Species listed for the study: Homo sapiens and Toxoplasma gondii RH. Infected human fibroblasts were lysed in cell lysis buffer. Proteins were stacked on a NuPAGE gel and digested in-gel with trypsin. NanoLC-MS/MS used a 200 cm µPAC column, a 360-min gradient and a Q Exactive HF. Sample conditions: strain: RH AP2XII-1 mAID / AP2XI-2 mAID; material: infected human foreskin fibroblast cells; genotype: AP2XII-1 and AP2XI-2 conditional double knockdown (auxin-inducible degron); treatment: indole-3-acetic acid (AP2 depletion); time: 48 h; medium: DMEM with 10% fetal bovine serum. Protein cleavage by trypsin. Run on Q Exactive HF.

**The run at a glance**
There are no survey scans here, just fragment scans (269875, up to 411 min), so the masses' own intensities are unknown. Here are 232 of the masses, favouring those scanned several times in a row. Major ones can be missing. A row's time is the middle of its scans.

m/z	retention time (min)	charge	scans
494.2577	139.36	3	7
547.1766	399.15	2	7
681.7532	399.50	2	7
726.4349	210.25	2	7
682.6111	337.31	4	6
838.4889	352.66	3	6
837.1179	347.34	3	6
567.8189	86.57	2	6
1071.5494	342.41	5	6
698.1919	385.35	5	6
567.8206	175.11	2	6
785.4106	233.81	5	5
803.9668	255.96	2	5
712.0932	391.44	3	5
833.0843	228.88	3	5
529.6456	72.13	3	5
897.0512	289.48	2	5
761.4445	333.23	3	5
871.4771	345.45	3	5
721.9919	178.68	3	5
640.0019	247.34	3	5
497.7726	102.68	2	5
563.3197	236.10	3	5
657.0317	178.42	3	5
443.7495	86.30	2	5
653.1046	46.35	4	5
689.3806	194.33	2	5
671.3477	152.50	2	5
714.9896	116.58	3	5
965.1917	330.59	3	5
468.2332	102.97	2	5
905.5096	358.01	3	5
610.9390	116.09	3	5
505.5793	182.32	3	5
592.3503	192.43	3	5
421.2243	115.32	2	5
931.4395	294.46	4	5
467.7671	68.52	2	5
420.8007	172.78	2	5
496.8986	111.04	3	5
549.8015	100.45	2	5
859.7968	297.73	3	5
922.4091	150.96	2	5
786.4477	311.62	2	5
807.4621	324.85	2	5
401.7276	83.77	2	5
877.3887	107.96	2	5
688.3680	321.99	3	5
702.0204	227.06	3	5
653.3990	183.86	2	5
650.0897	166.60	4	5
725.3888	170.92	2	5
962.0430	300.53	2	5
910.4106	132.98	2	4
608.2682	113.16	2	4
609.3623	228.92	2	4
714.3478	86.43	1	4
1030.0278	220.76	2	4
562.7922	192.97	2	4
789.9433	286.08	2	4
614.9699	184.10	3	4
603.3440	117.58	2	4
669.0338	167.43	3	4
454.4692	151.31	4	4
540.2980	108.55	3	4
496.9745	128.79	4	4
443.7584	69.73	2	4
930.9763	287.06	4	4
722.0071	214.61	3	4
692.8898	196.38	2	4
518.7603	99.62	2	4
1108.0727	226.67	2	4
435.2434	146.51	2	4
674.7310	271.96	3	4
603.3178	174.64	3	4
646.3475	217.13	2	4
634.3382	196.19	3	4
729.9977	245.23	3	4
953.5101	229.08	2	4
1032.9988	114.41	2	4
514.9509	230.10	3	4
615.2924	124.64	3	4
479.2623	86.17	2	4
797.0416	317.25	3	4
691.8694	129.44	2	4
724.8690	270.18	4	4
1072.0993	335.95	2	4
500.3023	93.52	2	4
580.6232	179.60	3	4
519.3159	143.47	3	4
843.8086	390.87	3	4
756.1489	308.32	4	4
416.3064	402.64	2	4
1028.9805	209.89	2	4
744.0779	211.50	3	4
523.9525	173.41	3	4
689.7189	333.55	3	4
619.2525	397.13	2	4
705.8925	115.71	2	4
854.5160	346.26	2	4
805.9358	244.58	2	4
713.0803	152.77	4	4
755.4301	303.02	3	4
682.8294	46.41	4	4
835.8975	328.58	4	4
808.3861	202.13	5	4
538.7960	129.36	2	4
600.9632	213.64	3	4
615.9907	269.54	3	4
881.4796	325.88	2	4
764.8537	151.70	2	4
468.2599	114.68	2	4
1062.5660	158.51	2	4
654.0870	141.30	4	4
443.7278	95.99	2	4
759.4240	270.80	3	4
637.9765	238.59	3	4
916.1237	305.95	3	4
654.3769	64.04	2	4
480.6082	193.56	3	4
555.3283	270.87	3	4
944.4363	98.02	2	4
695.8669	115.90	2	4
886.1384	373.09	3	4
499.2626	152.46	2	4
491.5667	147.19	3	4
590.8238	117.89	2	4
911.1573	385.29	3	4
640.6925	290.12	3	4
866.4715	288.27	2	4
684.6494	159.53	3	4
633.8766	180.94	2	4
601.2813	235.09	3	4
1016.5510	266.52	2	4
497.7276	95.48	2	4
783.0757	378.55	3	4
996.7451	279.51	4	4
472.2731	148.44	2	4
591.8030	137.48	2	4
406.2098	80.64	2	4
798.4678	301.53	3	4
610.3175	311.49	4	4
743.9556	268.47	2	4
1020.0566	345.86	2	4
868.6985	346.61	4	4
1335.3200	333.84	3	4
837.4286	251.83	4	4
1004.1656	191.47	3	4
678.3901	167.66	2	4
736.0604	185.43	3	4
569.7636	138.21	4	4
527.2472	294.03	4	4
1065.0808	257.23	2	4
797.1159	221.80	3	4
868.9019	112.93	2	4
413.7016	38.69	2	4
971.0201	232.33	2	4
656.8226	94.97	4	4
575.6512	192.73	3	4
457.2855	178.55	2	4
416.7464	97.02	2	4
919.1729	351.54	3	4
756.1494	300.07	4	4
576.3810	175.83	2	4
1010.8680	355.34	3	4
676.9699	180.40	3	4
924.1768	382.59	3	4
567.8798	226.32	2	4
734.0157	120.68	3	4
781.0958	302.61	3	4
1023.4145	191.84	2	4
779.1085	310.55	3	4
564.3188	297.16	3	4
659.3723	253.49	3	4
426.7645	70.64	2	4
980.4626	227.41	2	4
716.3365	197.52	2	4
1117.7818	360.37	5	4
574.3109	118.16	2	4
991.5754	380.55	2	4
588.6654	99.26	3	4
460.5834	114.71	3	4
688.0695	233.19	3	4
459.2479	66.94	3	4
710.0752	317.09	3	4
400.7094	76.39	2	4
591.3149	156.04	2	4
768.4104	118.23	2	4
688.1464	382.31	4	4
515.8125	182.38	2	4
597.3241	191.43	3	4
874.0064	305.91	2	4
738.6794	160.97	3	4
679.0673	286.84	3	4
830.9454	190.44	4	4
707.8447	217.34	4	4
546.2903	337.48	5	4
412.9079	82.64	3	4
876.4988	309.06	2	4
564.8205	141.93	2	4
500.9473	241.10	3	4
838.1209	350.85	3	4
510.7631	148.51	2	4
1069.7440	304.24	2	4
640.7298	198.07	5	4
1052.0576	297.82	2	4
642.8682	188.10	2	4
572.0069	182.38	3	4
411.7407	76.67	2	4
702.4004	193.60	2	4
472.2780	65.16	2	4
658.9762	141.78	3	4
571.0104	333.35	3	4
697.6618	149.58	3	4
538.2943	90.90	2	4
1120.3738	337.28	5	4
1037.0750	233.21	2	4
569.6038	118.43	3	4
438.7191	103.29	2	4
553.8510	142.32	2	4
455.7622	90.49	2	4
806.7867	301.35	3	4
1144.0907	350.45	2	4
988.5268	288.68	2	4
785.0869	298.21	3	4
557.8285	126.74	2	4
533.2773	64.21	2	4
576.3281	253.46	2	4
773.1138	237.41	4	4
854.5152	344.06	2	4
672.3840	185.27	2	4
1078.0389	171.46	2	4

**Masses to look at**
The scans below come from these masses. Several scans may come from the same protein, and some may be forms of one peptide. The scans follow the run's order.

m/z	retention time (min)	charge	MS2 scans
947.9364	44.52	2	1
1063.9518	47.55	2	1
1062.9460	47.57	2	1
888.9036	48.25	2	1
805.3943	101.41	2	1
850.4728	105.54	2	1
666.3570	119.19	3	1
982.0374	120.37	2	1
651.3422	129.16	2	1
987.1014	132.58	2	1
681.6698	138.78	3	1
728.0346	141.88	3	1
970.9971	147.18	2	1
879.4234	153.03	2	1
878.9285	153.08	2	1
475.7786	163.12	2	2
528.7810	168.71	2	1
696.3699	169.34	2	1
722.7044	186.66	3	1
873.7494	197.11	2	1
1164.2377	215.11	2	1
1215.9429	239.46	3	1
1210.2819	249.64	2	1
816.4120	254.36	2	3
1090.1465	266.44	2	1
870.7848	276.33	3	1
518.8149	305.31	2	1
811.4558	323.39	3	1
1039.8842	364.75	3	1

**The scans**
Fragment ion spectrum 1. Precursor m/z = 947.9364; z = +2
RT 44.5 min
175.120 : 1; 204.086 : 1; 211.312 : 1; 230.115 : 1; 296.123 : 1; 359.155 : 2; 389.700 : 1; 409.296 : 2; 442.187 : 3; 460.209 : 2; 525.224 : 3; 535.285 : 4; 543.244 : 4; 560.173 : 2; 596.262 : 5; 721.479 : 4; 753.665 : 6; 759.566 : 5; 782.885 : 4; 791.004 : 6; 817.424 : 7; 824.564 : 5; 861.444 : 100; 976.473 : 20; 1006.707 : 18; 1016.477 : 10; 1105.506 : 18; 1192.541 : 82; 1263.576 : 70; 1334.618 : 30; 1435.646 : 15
Peptide: TGAETTAASEDPTQASTTR (near certain, 99%)
Peak labels:
175.12 → y1+
535.29 → y5+
861.44 → y8+
976.47 → y9+
1105.51 → y10+
1192.54 → y11+
1263.58 → y12+
1334.62 → y13+
1435.65 → y14+
230.12 → b3+
359.16 → b4+
460.21 → b5+
442.19 → b5-H2O+
543.24 → b6-H2O+

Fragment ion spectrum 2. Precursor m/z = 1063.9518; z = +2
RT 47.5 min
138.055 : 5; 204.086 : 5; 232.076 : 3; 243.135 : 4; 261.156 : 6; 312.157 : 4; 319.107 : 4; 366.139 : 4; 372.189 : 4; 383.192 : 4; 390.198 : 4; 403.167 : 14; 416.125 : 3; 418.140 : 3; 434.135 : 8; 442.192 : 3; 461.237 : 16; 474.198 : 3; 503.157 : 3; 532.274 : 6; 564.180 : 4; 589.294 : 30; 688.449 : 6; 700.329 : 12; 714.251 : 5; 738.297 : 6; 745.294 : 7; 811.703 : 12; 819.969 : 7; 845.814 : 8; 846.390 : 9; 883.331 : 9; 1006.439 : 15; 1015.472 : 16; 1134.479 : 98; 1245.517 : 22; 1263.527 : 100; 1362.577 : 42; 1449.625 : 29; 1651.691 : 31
Peptide: LEC[Carbamidomethyl]ASDSVEAGC[Carbamidomethyl]EQGAAENK picked at isotope +2 (near certain, 99%)
Peak labels:
261.16 → y2+
390.20 → y3+
461.24 → y4+
532.27 → y5+
589.29 → y6+
846.39 → y8+
1006.44 → y9+
1134.48 → y11+
1263.53 → y12+
1362.58 → y13+
1449.63 → y14+
1651.69 → y16+
243.14 → b2+
403.17 → b3+
474.20 → b4+
372.19 → y3-H2O+
700.33 → y7-NH3+
1245.52 → y12-H2O+
745.29 → b7-H2O+
232.08 → int(C[Carbamidomethyl]A)
319.11 → int(C[Carbamidomethyl]AS)
418.14 → int(C[Carbamidomethyl]EQ)
434.14 → int(C[Carbamidomethyl]ASD)

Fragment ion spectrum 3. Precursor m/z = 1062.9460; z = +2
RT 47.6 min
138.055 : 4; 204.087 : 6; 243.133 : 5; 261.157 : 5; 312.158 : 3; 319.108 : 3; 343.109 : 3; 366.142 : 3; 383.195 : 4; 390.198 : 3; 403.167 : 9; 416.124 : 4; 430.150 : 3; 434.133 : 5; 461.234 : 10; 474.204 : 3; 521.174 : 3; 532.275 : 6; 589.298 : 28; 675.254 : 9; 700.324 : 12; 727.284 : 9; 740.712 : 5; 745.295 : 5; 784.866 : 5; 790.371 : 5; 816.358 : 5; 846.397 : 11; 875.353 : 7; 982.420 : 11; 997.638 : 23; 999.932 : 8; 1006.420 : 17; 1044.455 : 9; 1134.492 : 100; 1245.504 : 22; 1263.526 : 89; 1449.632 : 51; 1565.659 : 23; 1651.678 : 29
Peptide: LEC[Carbamidomethyl]ASDSVEAGC[Carbamidomethyl]EQGAAENK (near certain, 99%)
Peak labels:
261.16 → y2+
390.20 → y3+
461.23 → y4+
532.28 → y5+
589.30 → y6+
846.40 → y8+
1006.42 → y9+
1134.49 → y11+
1263.53 → y12+
1449.63 → y14+
1651.68 → y16+
243.13 → b2+
403.17 → b3+
474.20 → b4+
700.32 → y7-NH3+
1245.50 → y12-H2O+
745.30 → b7-H2O+
319.11 → int(C[Carbamidomethyl]AS)
434.13 → int(C[Carbamidomethyl]ASD)

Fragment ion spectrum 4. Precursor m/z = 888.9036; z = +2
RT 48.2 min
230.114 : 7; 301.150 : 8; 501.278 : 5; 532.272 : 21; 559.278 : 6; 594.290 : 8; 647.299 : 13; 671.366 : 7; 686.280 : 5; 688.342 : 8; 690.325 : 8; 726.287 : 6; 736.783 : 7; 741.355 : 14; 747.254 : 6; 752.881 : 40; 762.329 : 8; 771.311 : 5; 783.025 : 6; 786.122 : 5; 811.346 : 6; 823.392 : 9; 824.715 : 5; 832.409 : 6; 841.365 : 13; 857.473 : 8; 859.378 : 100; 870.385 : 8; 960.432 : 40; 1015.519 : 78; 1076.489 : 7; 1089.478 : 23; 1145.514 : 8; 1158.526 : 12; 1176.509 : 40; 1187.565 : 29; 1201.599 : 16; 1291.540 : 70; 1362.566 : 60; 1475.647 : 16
Peptide: TAGALADSETPDDGGAAEK picked at isotope +1 (near certain, 99%)
Peak labels:
532.27 → y6+
647.30 → y7+
762.33 → y8+
859.38 → y9+
960.43 → y10+
1089.48 → y11+
1176.51 → y12+
1291.54 → y13+
1362.57 → y14+
1475.65 → y15+
230.11 → b3+
301.15 → b4+
841.37 → y9-H2O+

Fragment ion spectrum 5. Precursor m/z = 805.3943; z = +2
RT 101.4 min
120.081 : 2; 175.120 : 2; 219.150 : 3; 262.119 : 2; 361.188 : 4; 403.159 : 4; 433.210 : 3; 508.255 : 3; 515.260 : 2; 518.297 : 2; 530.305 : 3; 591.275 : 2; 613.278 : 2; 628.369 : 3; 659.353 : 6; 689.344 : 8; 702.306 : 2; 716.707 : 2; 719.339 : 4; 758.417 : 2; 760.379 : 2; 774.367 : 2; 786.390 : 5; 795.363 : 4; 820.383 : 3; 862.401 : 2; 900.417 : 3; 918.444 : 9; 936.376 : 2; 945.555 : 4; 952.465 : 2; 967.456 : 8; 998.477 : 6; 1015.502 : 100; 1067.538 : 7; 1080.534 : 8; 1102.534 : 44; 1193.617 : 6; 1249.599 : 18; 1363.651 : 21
Peptide: FVNFSPC[Carbamidomethyl]VEQVQR (near certain, 99%)
Peak labels:
175.12 → y1+
530.31 → y4+
659.35 → y5+
758.42 → y6+
918.44 → y7+
1015.50 → y8+
1102.53 → y9+
1249.60 → y10+
1363.65 → y11+
361.19 → b3+
508.26 → b4+
998.48 → y8-NH3+
219.15 → a2+
262.12 → int(NF)
120.08 → immonium F

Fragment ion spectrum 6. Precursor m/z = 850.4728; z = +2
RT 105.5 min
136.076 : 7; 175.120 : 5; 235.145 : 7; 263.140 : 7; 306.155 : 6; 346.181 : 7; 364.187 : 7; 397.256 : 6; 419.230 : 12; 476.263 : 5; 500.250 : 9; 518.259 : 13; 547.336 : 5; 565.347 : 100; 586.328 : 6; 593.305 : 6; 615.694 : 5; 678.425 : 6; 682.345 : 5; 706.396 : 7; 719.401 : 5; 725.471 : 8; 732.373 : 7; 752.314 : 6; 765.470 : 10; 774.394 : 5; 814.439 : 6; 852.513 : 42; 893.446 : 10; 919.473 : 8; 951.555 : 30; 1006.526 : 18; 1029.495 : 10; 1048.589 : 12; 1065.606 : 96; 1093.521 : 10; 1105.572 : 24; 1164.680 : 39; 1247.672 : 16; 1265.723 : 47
Peptide: VYTATVNVSSIPAHLK (near certain, 99%)
Peak labels:
397.26 → y3+
565.35 → y5+
678.43 → y6+
765.47 → y7+
951.56 → y9+
1065.61 → y10+
1164.68 → y11+
1265.72 → y12+
719.40 → y14++
263.14 → b2+
364.19 → b3+
1048.59 → y10-NH3+
346.18 → b3-H2O+
518.26 → b5-H2O+
235.15 → a2+
306.16 → int(PAH)
136.08 → immonium Y

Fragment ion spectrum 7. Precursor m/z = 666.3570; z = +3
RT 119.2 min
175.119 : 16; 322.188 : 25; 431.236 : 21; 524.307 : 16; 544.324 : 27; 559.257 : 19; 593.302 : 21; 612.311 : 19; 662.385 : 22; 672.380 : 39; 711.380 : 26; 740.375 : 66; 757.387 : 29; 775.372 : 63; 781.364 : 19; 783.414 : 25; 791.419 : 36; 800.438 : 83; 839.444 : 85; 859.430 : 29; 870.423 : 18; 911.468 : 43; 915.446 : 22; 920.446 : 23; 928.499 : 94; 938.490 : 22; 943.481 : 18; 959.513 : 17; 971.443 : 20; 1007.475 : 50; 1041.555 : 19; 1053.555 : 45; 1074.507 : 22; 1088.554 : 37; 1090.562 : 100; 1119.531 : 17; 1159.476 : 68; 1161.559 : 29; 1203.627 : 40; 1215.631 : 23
Peptide: AAAAQAGAVASSLQQQLQQR (very likely, 90%)
Peak labels:
175.12 → y1+
431.24 → y3+
544.32 → y4+
672.38 → y5+
800.44 → y6+
928.50 → y7+
612.31 → b8+
711.38 → b9+
783.41 → y6-NH3+
911.47 → y7-NH3+

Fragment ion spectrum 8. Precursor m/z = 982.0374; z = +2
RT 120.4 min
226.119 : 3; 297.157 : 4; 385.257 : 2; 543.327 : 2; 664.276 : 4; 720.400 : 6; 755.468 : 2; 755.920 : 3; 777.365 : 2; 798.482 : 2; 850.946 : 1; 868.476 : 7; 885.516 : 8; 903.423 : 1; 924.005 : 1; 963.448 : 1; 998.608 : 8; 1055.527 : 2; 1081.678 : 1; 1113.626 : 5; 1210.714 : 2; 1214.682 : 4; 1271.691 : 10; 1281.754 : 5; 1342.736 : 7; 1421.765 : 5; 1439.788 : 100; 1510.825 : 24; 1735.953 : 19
Peptide: VQPQAPAGTDISGGSVLPLR (near certain, 99%)
Peak labels:
385.26 → y3+
798.48 → y8+
885.52 → y9+
998.61 → y10+
1113.63 → y11+
1214.68 → y12+
1271.69 → y13+
1342.74 → y14+
1439.79 → y15+
720.40 → y15++
1510.83 → y16+
755.92 → y16++
1735.95 → y18+
868.48 → y18++
1421.77 → y15-H2O+
924.01 → y19-NH3++
226.12 → int(QP)
297.16 → int(PQA)

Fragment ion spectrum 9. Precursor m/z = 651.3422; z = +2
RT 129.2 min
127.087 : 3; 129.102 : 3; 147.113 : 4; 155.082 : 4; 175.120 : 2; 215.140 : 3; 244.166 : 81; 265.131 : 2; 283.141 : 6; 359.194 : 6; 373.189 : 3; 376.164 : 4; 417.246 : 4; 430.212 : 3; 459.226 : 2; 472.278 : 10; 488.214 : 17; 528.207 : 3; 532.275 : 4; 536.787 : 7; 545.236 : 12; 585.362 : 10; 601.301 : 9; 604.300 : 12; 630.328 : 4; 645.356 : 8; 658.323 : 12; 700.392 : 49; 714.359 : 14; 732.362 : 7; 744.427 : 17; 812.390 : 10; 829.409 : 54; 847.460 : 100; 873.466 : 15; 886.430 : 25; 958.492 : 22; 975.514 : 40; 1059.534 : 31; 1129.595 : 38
Peptide: ATGPQFDILDPK (near certain, 99%)
Peak labels:
147.11 → y1+
244.17 → y2+
359.19 → y3+
472.28 → y4+
585.36 → y5+
700.39 → y6+
847.46 → y7+
975.51 → y8+
536.79 → y9++
1129.60 → y10+
129.10 → y1-H2O+
958.49 → y8-NH3+
155.08 → b2-H2O+
812.39 → b8-H2O+
283.14 → int(GPQ)
373.19 → int(PQF)
430.21 → int(GPQF)
488.21 → int(PQFD)
601.30 → int(PQFDI)

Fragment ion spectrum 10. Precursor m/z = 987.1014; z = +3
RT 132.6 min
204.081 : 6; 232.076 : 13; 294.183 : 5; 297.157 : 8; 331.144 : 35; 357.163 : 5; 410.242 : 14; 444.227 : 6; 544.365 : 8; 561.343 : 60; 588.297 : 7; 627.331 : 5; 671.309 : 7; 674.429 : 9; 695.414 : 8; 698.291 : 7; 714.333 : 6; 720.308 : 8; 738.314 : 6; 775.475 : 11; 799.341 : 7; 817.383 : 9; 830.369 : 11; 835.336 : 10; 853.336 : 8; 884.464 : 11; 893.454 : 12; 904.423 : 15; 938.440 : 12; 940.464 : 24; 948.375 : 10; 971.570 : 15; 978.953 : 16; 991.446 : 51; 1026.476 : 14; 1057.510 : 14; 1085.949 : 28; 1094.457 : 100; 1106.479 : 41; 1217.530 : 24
Peptide: C[Carbamidomethyl]AVLAAANPSFGSFDDTQDSSEQHEFK picked at isotope +1 (likely, 75%); C[Carbamidomethyl]AVLAAAN[Deamidated]PSFGSFDDTQDSSEQHEFK (long shot, 15%)
The 1 Da shift has two readings: isotope or deamidation.
Peak labels (top candidate):
294.18 → y2+
817.38 → y6+
904.42 → y7+
991.45 → y8+
1106.48 → y9+
1094.46 → y19++
232.08 → b2+
331.14 → b3+
444.23 → b4+
671.31 → y5-NH3+
1085.95 → y19-NH3++
938.44 → b10-NH3+
204.08 → a2+

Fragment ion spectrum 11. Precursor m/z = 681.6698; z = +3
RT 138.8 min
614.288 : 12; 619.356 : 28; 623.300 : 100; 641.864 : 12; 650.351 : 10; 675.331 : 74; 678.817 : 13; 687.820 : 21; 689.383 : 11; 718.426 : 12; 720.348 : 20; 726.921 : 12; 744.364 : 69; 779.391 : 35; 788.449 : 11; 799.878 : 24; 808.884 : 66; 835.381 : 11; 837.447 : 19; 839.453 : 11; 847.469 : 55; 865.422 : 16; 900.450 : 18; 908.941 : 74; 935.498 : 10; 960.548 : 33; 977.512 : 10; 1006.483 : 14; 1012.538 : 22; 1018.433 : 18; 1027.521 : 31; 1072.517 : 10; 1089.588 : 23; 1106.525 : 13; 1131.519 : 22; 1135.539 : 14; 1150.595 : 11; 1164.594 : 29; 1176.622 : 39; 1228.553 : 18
Peptide: QPSLELEPLAEDEMRER picked at isotope +1 (near certain, 99%)
Peak labels:
720.35 → y5+
835.38 → y6+
623.30 → y10++
687.82 → y11++
744.36 → y12++
808.88 → y13++
865.42 → y14++
908.94 → y15++
1018.43 → y8-NH3+
1131.52 → y9-NH3+
1228.55 → y10-NH3+
614.29 → y10-H2O++
678.82 → y11-H2O++
799.88 → y13-H2O++
650.35 → b6-H2O+
779.39 → b7-H2O+
675.33 → precursor-H2O+++

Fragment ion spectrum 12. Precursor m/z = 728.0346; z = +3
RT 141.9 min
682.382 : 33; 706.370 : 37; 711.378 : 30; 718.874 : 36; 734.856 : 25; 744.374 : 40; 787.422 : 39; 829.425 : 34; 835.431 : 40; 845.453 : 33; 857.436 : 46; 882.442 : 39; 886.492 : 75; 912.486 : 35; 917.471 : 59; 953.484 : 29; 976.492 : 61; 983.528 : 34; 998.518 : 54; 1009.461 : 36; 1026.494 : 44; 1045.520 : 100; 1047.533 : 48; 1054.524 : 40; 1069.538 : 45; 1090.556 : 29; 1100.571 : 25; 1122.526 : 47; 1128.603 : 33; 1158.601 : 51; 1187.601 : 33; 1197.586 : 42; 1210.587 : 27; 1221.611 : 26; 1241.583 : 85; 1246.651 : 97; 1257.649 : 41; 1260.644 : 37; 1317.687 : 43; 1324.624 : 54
Peptide: LLIESSAGSGGYAFM[Oxidation]AHDVLK (very likely, 90%)
Peak labels:
682.38 → y6+
829.43 → y7+
976.49 → y8+
1047.53 → y9+
1210.59 → y10+
1324.62 → y12+
734.86 → y14++
983.53 → y9-CH4SO+
1260.64 → y12-CH4SO+
1026.49 → y20-NH3++
Likely also present: HAFEIIHLMTDK, charge 2, m/z 727.88; its peaks: b6+ 711.38, y6+ 744.37, y10+ 1246.65, y11+ 1317.69

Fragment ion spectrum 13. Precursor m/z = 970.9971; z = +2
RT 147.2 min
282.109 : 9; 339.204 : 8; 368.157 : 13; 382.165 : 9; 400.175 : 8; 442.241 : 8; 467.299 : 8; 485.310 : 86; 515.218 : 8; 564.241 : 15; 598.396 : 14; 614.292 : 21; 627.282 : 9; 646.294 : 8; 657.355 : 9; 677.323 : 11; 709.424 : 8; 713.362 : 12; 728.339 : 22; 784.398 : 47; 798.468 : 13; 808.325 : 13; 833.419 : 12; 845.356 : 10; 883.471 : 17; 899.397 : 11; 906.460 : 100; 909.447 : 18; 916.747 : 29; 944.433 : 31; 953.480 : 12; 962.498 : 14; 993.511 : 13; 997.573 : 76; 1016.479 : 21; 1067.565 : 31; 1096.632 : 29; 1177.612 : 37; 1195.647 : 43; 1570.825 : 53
Peptide: DPSASGGSWVAQAELPLQK (very likely, 90%)
Peak labels:
485.31 → y4+
598.40 → y5+
798.47 → y7+
997.57 → y9+
1096.63 → y10+
1570.83 → y15+
515.22 → b6+
845.36 → b9+
467.30 → y4-H2O+
709.42 → y6-H2O+
282.11 → b3-H2O+
339.20 → int(PLQ)

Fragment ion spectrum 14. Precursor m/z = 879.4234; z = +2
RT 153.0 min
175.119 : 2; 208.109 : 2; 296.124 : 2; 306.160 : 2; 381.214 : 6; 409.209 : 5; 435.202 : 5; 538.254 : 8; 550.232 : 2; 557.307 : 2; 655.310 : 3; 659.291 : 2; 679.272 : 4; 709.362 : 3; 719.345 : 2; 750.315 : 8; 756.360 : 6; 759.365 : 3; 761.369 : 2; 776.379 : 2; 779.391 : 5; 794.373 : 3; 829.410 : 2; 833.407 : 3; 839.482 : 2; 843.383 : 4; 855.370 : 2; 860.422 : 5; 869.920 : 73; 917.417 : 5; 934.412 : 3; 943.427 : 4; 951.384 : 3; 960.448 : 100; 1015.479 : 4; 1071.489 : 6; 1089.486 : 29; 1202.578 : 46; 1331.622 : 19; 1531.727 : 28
Peptide: QPSLELEPLAEDEMR picked at isotope +1 (near certain, 98%)
Peak labels:
175.12 → y1+
306.16 → y2+
435.20 → y3+
550.23 → y4+
679.27 → y5+
750.32 → y6+
960.45 → y8+
1089.49 → y9+
1202.58 → y10+
1331.62 → y11+
1531.73 → y13+
943.43 → y8-NH3+
1071.49 → y9-H2O+
208.11 → b2-H2O+
296.12 → b3-NH3+
409.21 → b4-NH3+
538.25 → b5-NH3+
779.39 → b7-H2O+
869.92 → precursor-H2O++

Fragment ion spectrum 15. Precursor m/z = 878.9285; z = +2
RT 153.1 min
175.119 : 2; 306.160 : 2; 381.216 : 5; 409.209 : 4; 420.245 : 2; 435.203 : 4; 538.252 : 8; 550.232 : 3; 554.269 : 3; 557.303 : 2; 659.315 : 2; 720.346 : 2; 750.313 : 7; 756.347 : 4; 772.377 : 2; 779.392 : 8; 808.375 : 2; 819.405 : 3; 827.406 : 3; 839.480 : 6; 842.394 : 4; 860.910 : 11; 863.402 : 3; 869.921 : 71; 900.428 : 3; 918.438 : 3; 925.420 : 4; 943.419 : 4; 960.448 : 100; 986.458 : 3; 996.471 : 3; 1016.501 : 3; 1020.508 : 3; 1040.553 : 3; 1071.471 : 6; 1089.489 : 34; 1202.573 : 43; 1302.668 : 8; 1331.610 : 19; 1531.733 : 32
Peptide: QPSLELEPLAEDEMR (near certain, 99%)
Peak labels:
175.12 → y1+
306.16 → y2+
435.20 → y3+
550.23 → y4+
750.31 → y6+
863.40 → y7+
960.45 → y8+
1089.49 → y9+
1202.57 → y10+
1331.61 → y11+
1531.73 → y13+
943.42 → y8-NH3+
1071.47 → y9-H2O+
409.21 → b4-NH3+
538.25 → b5-NH3+
779.39 → b7-H2O+
869.92 → precursor-H2O++

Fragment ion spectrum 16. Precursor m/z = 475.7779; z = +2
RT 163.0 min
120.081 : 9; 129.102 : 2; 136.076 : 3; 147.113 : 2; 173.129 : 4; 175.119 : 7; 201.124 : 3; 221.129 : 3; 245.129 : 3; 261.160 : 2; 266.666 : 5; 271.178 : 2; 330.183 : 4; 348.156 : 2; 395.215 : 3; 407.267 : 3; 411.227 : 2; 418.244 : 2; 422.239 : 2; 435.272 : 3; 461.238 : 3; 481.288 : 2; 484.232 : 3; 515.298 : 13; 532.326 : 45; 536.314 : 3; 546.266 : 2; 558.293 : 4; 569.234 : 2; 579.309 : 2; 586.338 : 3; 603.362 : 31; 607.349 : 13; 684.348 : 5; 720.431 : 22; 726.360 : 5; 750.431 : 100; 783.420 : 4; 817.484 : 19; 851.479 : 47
Peptide: VTFAPFLR (near certain, 99%)
Peak labels:
175.12 → y1+
435.27 → y3+
532.33 → y4+
266.67 → y4++
603.36 → y5+
750.43 → y6+
851.48 → y7+
201.12 → b2+
271.18 → y2-NH3+
418.24 → y3-NH3+
515.30 → y4-NH3+
586.34 → y5-NH3+
330.18 → b3-H2O+
173.13 → a2+
245.13 → int(PF)
261.16 → int(FL)
120.08 → immonium F

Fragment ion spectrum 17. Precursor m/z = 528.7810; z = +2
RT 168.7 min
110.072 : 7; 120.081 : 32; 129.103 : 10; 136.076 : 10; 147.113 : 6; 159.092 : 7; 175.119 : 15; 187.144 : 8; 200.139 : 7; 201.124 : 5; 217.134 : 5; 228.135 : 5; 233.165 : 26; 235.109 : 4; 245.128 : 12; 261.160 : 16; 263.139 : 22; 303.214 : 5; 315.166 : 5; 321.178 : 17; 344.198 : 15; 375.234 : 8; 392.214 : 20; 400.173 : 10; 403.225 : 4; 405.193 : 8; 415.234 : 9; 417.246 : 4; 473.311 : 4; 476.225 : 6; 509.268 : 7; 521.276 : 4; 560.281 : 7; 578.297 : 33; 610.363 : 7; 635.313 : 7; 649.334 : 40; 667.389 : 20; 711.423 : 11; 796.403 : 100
Peptide: LFFAWASSK (near certain, 99%)
Peak labels:
147.11 → y1+
321.18 → y3+
392.21 → y4+
578.30 → y5+
649.33 → y6+
796.40 → y7+
261.16 → b2+
129.10 → y1-H2O+
560.28 → y5-H2O+
233.17 → a2+
405.19 → int(FAW)
120.08 → immonium F
159.09 → immonium W

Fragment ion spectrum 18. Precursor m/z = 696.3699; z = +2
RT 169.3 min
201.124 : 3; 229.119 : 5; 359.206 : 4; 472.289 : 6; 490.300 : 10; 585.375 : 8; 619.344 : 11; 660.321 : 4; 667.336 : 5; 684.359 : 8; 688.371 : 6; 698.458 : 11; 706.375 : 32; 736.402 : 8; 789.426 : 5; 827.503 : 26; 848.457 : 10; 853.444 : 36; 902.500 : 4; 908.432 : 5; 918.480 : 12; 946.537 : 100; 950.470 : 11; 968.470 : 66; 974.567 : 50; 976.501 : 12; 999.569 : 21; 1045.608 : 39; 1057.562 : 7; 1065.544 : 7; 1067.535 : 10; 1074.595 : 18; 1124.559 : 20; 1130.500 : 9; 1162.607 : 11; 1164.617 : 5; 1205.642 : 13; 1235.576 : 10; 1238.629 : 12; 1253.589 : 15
Peptide: SVMQPITFVVDR (very likely, 90%)
Peak labels:
736.40 → y6+
946.54 → y8+
1074.60 → y9+
1205.64 → y10+
1057.56 → y9-NH3+
Likely also present: ASGQAFELILSPR, charge 2, m/z 694.88; its peaks: y3+ 359.21, y4+ 472.29, y5+ 585.38, y6+ 698.46, y7+ 827.50, y8+ 974.57, y9+ 1045.61

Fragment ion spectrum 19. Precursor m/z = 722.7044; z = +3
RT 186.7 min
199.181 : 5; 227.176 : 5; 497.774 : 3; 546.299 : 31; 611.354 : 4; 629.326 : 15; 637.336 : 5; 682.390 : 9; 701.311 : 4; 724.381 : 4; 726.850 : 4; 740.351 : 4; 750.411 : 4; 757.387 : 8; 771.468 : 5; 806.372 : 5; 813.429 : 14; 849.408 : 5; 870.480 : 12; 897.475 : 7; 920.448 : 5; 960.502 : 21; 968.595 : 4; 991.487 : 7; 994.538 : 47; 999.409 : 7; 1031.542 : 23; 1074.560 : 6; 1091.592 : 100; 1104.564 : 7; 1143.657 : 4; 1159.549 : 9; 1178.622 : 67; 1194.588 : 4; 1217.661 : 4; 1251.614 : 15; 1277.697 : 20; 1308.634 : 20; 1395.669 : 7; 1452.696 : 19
Compared with scan 12, the neutral mass is about 15.99 Da lighter. Recurring here: scan 12's y6+. Shifted by that mass: scan 12's y7+ to 813.43, y8+ to 960.50, y9+ to 1031.54, y10+ to 1194.59, y12+ to 1308.63.
Peptide: LLIESSAGSGGYAFMAHDVLK (near certain, 99%)
Peak labels:
611.35 → y5+
682.39 → y6+
813.43 → y7+
960.50 → y8+
1031.54 → y9+
1194.59 → y10+
1251.61 → y11+
1308.63 → y12+
1395.67 → y13+
1452.70 → y14+
726.85 → y14++
849.41 → y17++
227.18 → b2+
897.48 → b10-H2O+
199.18 → a2+
Likely also present: APVSPPFLYGLER, charge 2, m/z 723.40; its peaks: y5+ 637.34, y6+ 750.41, y8+ 994.54, y9+ 1091.59, y10+ 1178.62, y11+ 1277.70

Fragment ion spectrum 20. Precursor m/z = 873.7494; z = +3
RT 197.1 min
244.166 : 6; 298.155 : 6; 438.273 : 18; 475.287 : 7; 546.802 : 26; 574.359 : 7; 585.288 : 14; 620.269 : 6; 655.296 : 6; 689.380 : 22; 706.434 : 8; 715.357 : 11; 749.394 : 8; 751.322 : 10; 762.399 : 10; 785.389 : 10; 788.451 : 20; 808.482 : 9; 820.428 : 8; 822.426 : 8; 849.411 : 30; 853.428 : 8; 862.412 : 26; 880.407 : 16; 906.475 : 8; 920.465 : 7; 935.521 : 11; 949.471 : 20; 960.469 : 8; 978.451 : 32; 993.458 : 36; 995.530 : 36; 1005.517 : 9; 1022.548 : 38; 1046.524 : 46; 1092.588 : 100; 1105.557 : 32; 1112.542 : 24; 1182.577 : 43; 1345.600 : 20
Peptide: NKPDPYFMVTNEC[Carbamidomethyl]SFVDVQSLK picked at isotope +1 (very likely, 85%)
Peak labels:
475.29 → y4+
574.36 → y5+
689.38 → y6+
788.45 → y7+
935.52 → y8+
1022.55 → y9+
1182.58 → y10+
862.41 → b7+
993.46 → b8+
1005.52 → y9-NH3+
620.27 → int(PDPYF)

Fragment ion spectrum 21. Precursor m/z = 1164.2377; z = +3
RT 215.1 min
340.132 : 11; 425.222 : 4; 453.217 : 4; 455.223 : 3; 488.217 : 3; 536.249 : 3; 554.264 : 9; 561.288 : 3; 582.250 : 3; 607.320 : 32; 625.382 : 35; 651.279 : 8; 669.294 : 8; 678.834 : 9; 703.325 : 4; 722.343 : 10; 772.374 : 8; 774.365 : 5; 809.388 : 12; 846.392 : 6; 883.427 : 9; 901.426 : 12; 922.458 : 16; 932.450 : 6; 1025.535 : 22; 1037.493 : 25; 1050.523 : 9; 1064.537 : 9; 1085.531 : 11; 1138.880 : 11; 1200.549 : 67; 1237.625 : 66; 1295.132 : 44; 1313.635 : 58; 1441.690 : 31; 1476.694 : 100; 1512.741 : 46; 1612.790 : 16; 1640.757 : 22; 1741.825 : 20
Peptide: EPMLTDLTPSAQAFSTTSVAGFPDAEAEPPQRK picked at isotope +1 (toss-up, 60%)
Peak labels:
625.38 → y5+
1025.54 → y9+
1237.63 → y11+
1441.69 → y13+
1512.74 → y14+
1295.13 → y25++
901.43 → b8+
1085.53 → b10+
340.13 → b3-H2O+
453.22 → b4-H2O+
554.26 → b5-H2O+
669.29 → b6-H2O+
883.43 → b8-H2O+
455.22 → int(PSAQA)

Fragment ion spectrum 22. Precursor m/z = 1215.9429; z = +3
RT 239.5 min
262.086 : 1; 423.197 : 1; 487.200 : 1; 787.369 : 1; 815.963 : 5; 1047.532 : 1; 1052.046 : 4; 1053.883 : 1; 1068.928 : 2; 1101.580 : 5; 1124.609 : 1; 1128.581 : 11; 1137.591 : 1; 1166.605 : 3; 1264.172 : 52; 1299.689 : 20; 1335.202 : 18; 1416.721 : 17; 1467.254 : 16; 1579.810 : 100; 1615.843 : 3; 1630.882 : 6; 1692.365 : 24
Peptide: NM[Oxidation]PGAPQTYAAPVEVTQAGDYTVIVSSVRPWAPR picked at isotope +1 (very likely, 85%)
Peak labels:
1630.88 → y14+
815.96 → y14++
1052.05 → y19++
1101.58 → y20++
1264.17 → y23++
1299.69 → y24++
1335.20 → y25++
1416.72 → y26++
1467.25 → y27++
1579.81 → y29++
1692.37 → y32++
1128.58 → y32+++
262.09 → b2+
487.20 → b5+
423.20 → b5-CH4SO+

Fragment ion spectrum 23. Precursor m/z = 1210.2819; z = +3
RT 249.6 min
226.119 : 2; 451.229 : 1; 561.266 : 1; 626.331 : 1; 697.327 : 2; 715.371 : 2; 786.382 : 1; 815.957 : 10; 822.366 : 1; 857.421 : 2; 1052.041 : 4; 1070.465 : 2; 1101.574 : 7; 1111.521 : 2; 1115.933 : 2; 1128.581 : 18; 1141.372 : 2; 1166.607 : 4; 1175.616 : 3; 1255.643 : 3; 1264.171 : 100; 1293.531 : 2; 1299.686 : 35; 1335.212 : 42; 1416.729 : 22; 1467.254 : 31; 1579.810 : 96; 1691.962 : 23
Peptide: NMPGAPQTYAAPVEVTQAGDYTVIVSSVRPWAPR (very likely, 90%)
Peak labels:
626.33 → y5+
815.96 → y14++
1052.04 → y19++
1101.57 → y20++
1264.17 → y23++
1299.69 → y24++
1335.21 → y25++
1416.73 → y26++
1467.25 → y27++
1579.81 → y29++
1128.58 → y32+++
1255.64 → y23-NH3++
226.12 → int(PQ)
451.23 → int(PGAPQ)
561.27 → int(PQTYA)

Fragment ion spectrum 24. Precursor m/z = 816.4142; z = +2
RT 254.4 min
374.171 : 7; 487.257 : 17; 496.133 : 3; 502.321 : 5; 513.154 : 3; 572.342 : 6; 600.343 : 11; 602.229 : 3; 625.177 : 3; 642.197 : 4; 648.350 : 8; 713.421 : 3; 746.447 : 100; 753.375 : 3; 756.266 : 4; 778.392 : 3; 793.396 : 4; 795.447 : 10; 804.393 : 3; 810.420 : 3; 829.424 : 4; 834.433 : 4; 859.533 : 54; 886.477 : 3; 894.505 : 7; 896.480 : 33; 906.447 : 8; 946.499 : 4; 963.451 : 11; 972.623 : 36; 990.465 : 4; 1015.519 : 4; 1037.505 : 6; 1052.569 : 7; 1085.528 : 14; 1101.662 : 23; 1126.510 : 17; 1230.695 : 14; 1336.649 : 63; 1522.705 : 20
Peptide: GNDDEEIIPFELLK (very likely, 90%)
Peak labels:
502.32 → y4+
746.45 → y6+
859.53 → y7+
972.62 → y8+
1101.66 → y9+
1230.70 → y10+
513.15 → b5-H2O+
642.20 → b6-H2O+
756.27 → b7-NH3+
374.17 → int(PFE)
487.26 → int(IPFE)
600.34 → int(PFELL)

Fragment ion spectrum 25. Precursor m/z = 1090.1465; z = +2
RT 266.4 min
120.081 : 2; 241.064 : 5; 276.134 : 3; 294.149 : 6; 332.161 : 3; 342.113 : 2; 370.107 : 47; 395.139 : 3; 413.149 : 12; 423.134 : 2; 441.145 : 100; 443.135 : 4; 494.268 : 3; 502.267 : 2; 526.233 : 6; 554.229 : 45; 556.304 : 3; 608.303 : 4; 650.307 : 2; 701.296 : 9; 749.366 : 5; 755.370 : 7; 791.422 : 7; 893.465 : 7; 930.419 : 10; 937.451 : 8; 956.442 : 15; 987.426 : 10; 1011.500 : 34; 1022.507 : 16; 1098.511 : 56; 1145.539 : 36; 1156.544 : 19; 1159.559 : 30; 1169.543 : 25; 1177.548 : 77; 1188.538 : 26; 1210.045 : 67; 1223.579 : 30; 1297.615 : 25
Peptide: unidentified

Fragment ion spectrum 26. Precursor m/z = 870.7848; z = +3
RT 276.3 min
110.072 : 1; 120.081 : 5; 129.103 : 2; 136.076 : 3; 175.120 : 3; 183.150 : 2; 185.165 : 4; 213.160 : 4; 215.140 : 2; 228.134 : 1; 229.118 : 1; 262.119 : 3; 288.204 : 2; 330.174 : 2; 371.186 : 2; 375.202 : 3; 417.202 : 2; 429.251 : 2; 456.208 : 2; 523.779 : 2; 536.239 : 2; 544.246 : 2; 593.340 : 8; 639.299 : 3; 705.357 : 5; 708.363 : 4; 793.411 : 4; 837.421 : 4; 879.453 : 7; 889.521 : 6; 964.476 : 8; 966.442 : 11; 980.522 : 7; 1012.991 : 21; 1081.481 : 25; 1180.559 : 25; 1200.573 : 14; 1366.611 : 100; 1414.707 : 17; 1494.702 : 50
Peptide: VLFNITLDSIKGEVDEEDAALYR (very likely, 90%)
Peak labels:
175.12 → y1+
593.34 → y5+
708.36 → y6+
837.42 → y7+
966.44 → y8+
1081.48 → y9+
1180.56 → y10+
1366.61 → y12+
1494.70 → y13+
213.16 → b2+
185.17 → a2+
215.14 → int(IT)
228.13 → int(NI)
229.12 → int(LD)
262.12 → int(FN)
375.20 → int(LFN)
120.08 → immonium F
136.08 → immonium Y

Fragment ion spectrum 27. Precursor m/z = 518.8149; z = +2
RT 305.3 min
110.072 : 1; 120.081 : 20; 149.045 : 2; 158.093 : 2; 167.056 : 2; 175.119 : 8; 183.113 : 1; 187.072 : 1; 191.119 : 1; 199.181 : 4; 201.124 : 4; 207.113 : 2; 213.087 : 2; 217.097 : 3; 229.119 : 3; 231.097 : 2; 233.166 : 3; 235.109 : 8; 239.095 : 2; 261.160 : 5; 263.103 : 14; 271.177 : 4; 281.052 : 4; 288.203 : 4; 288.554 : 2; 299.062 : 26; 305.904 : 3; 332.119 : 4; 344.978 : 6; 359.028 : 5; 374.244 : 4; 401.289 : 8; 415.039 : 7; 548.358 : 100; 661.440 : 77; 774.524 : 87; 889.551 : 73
Peptide: FDLIFLLR (near certain, 99%)
Peak labels:
175.12 → y1+
288.20 → y2+
401.29 → y3+
548.36 → y4+
661.44 → y5+
774.52 → y6+
889.55 → y7+
263.10 → b2+
158.09 → y1-NH3+
271.18 → y2-NH3+
235.11 → a2+
201.12 → int(DL-CO)
229.12 → int(DL)
233.17 → int(IF-CO)
261.16 → int(IF)
374.24 → int(LIF)
120.08 → immonium F

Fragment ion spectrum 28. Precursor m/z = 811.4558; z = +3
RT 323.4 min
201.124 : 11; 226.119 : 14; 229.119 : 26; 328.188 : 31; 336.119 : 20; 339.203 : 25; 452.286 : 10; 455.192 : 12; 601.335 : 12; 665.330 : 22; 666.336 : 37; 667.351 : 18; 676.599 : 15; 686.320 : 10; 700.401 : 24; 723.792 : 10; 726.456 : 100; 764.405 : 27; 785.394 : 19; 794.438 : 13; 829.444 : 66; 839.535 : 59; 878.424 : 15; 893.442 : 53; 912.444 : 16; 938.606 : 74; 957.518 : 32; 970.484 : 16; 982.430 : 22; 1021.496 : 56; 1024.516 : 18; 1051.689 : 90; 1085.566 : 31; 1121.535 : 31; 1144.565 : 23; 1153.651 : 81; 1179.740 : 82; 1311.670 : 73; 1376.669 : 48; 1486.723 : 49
Peptide: YGDFVILYGSHQLVIPVLLER picked at isotope +1 (very likely, 90%)
Peak labels:
726.46 → y6+
839.54 → y7+
938.61 → y8+
1051.69 → y9+
1179.74 → y10+
336.12 → b3+

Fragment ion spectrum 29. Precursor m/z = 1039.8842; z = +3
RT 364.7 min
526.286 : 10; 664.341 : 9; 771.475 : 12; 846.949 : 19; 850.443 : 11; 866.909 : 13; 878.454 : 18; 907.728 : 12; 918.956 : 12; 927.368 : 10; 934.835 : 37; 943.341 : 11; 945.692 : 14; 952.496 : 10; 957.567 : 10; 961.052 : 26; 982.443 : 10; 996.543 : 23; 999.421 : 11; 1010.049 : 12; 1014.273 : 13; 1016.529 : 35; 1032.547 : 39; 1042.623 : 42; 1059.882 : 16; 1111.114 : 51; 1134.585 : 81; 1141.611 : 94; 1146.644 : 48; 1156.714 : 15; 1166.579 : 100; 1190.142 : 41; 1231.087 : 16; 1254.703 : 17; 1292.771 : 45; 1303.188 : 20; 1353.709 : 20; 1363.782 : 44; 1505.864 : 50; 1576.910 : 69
Peptide: VTDPTGPASASAAASSAVAAAAHLTAVIQQAALK (very likely, 90%)
Peak labels:
771.48 → y7+
1042.62 → y10+
1292.77 → y12+
1363.78 → y13+
1505.86 → y15+
1576.91 → y16+
961.05 → y20++
1111.11 → y24++
1146.64 → y25++
1190.14 → y26++
934.84 → y31+++

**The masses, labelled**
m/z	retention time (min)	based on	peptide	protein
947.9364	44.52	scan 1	TGAETTAASEDPTQASTTR	tRNA (adenine(58)-N(1))-methyltransferase (A0A0F7V1B9)
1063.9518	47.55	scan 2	LEC[Carbamidomethyl]ASDSVEAGC[Carbamidomethyl]EQGAAENK picked at isotope +2	tRNA (adenine(58)-N(1))-methyltransferase (A0A0F7V1B9)
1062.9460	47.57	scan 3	LEC[Carbamidomethyl]ASDSVEAGC[Carbamidomethyl]EQGAAENK	tRNA (adenine(58)-N(1))-methyltransferase (A0A0F7V1B9)
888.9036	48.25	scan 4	TAGALADSETPDDGGAAEK picked at isotope +1	tRNA (adenine(58)-N(1))-methyltransferase (A0A0F7V1B9)
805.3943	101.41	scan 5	FVNFSPC[Carbamidomethyl]VEQVQR	tRNA (adenine(58)-N(1))-methyltransferase (A0A0F7V1B9)
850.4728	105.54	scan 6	VYTATVNVSSIPAHLK	Inhibitor of cysteine protease 1 (A0A7J6K3P3)
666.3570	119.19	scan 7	AAAAQAGAVASSLQQQLQQR	HCNGP family protein (A0A7J6JVJ5)
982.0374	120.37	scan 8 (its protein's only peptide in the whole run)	VQPQAPAGTDISGGSVLPLR	Golgi to ER traffic protein 4 homolog (B9QLV4) (rests on one peptide)
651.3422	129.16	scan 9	ATGPQFDILDPK	Uncharacterized protein (B9PZY8)
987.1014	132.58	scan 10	C[Carbamidomethyl]AVLAAANPSFGSFDDTQDSSEQHEFK picked at isotope +1 (uncertain)	DNA helicase (B9PP25)
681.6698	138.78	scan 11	QPSLELEPLAEDEMRER picked at isotope +1	Inhibitor of cysteine protease 1 (A0A7J6K3P3)
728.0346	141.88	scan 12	LLIESSAGSGGYAFM[Oxidation]AHDVLK	Inhibitor of cysteine protease 1 (A0A7J6K3P3)
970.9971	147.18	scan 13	DPSASGGSWVAQAELPLQK	Putative transmembrane protein (V4ZES2)
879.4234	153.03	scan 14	QPSLELEPLAEDEMR picked at isotope +1	Inhibitor of cysteine protease 1 (A0A7J6K3P3)
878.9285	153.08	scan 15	QPSLELEPLAEDEMR	Inhibitor of cysteine protease 1 (A0A7J6K3P3)
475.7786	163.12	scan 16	VTFAPFLR	Putative transmembrane protein (V4ZES2)
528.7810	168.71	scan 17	LFFAWASSK	Choline transporter-like protein (B9Q3S1)
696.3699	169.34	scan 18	SVMQPITFVVDR	Choline transporter-like protein (B9Q3S1)
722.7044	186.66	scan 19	LLIESSAGSGGYAFMAHDVLK	Inhibitor of cysteine protease 1 (A0A7J6K3P3)
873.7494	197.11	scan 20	NKPDPYFMVTNEC[Carbamidomethyl]SFVDVQSLK picked at isotope +1	DNA helicase (B9PP25)
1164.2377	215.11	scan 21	EPMLTDLTPSAQAFSTTSVAGFPDAEAEPPQRK picked at isotope +1 (uncertain)	Choline transporter-like protein (B9Q3S1), if the peptide is right
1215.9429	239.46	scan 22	NM[Oxidation]PGAPQTYAAPVEVTQAGDYTVIVSSVRPWAPR picked at isotope +1	Inhibitor of cysteine protease 1 (A0A7J6K3P3)
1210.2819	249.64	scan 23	NMPGAPQTYAAPVEVTQAGDYTVIVSSVRPWAPR	Inhibitor of cysteine protease 1 (A0A7J6K3P3)
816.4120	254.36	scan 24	GNDDEEIIPFELLK	DNA helicase (B9PP25)
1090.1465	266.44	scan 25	unknown	-
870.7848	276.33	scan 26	VLFNITLDSIKGEVDEEDAALYR	RIC8A
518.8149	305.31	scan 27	FDLIFLLR	DNA helicase (B9PP25)
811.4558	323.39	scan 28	YGDFVILYGSHQLVIPVLLER picked at isotope +1	tRNA (adenine(58)-N(1))-methyltransferase (A0A0F7V1B9)
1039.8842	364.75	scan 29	VTDPTGPASASAAASSAVAAAAHLTAVIQQAALK	HCNGP family protein (A0A7J6JVJ5)

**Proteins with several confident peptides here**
- Scans 1, 2, 3, 4, 5 and 28: 5 peptides of tRNA (adenine(58)-N(1))-methyltransferase (BN1205_108100, A0A0F7V1B9, Toxoplasma gondii). These scans cover residues 80-100, 267-285, 321-333, 392-410 and 463-482 of its 568 residues.
- Scans 6, 11, 12, 14, 15, 19, 22 and 23: 5 peptides of Inhibitor of cysteine protease 1 (TGRH88_072490, A0A7J6K3P3, Toxoplasma gondii). These scans cover residues 92-128, 133-149 and 171-204 of its 218 residues.
- Scans 7 and 29: 2 peptides of HCNGP family protein (TGRH88_059330, A0A7J6JVJ5, Toxoplasma gondii). These scans cover residues 344-397 of its 493 residues.
- Scans 10, 20, 24 and 27: 4 peptides of DNA helicase (BN1205_103650, B9PP25, Toxoplasma gondii). These scans cover residues 272-293, 547-573, 580-587 and 614-627 of its 794 residues.
- Scans 13 and 16: 2 peptides of Putative transmembrane protein (BN1205_083215, V4ZES2, Toxoplasma gondii). These scans cover residues 273-280 and 316-334 of its 351 residues.
- Scans 17 and 18: 2 peptides of Choline transporter-like protein (BN1205_051530, B9Q3S1, Toxoplasma gondii). These scans cover residues 497-505 and 525-536 of its 687 residues. Scan 21 may belong here too.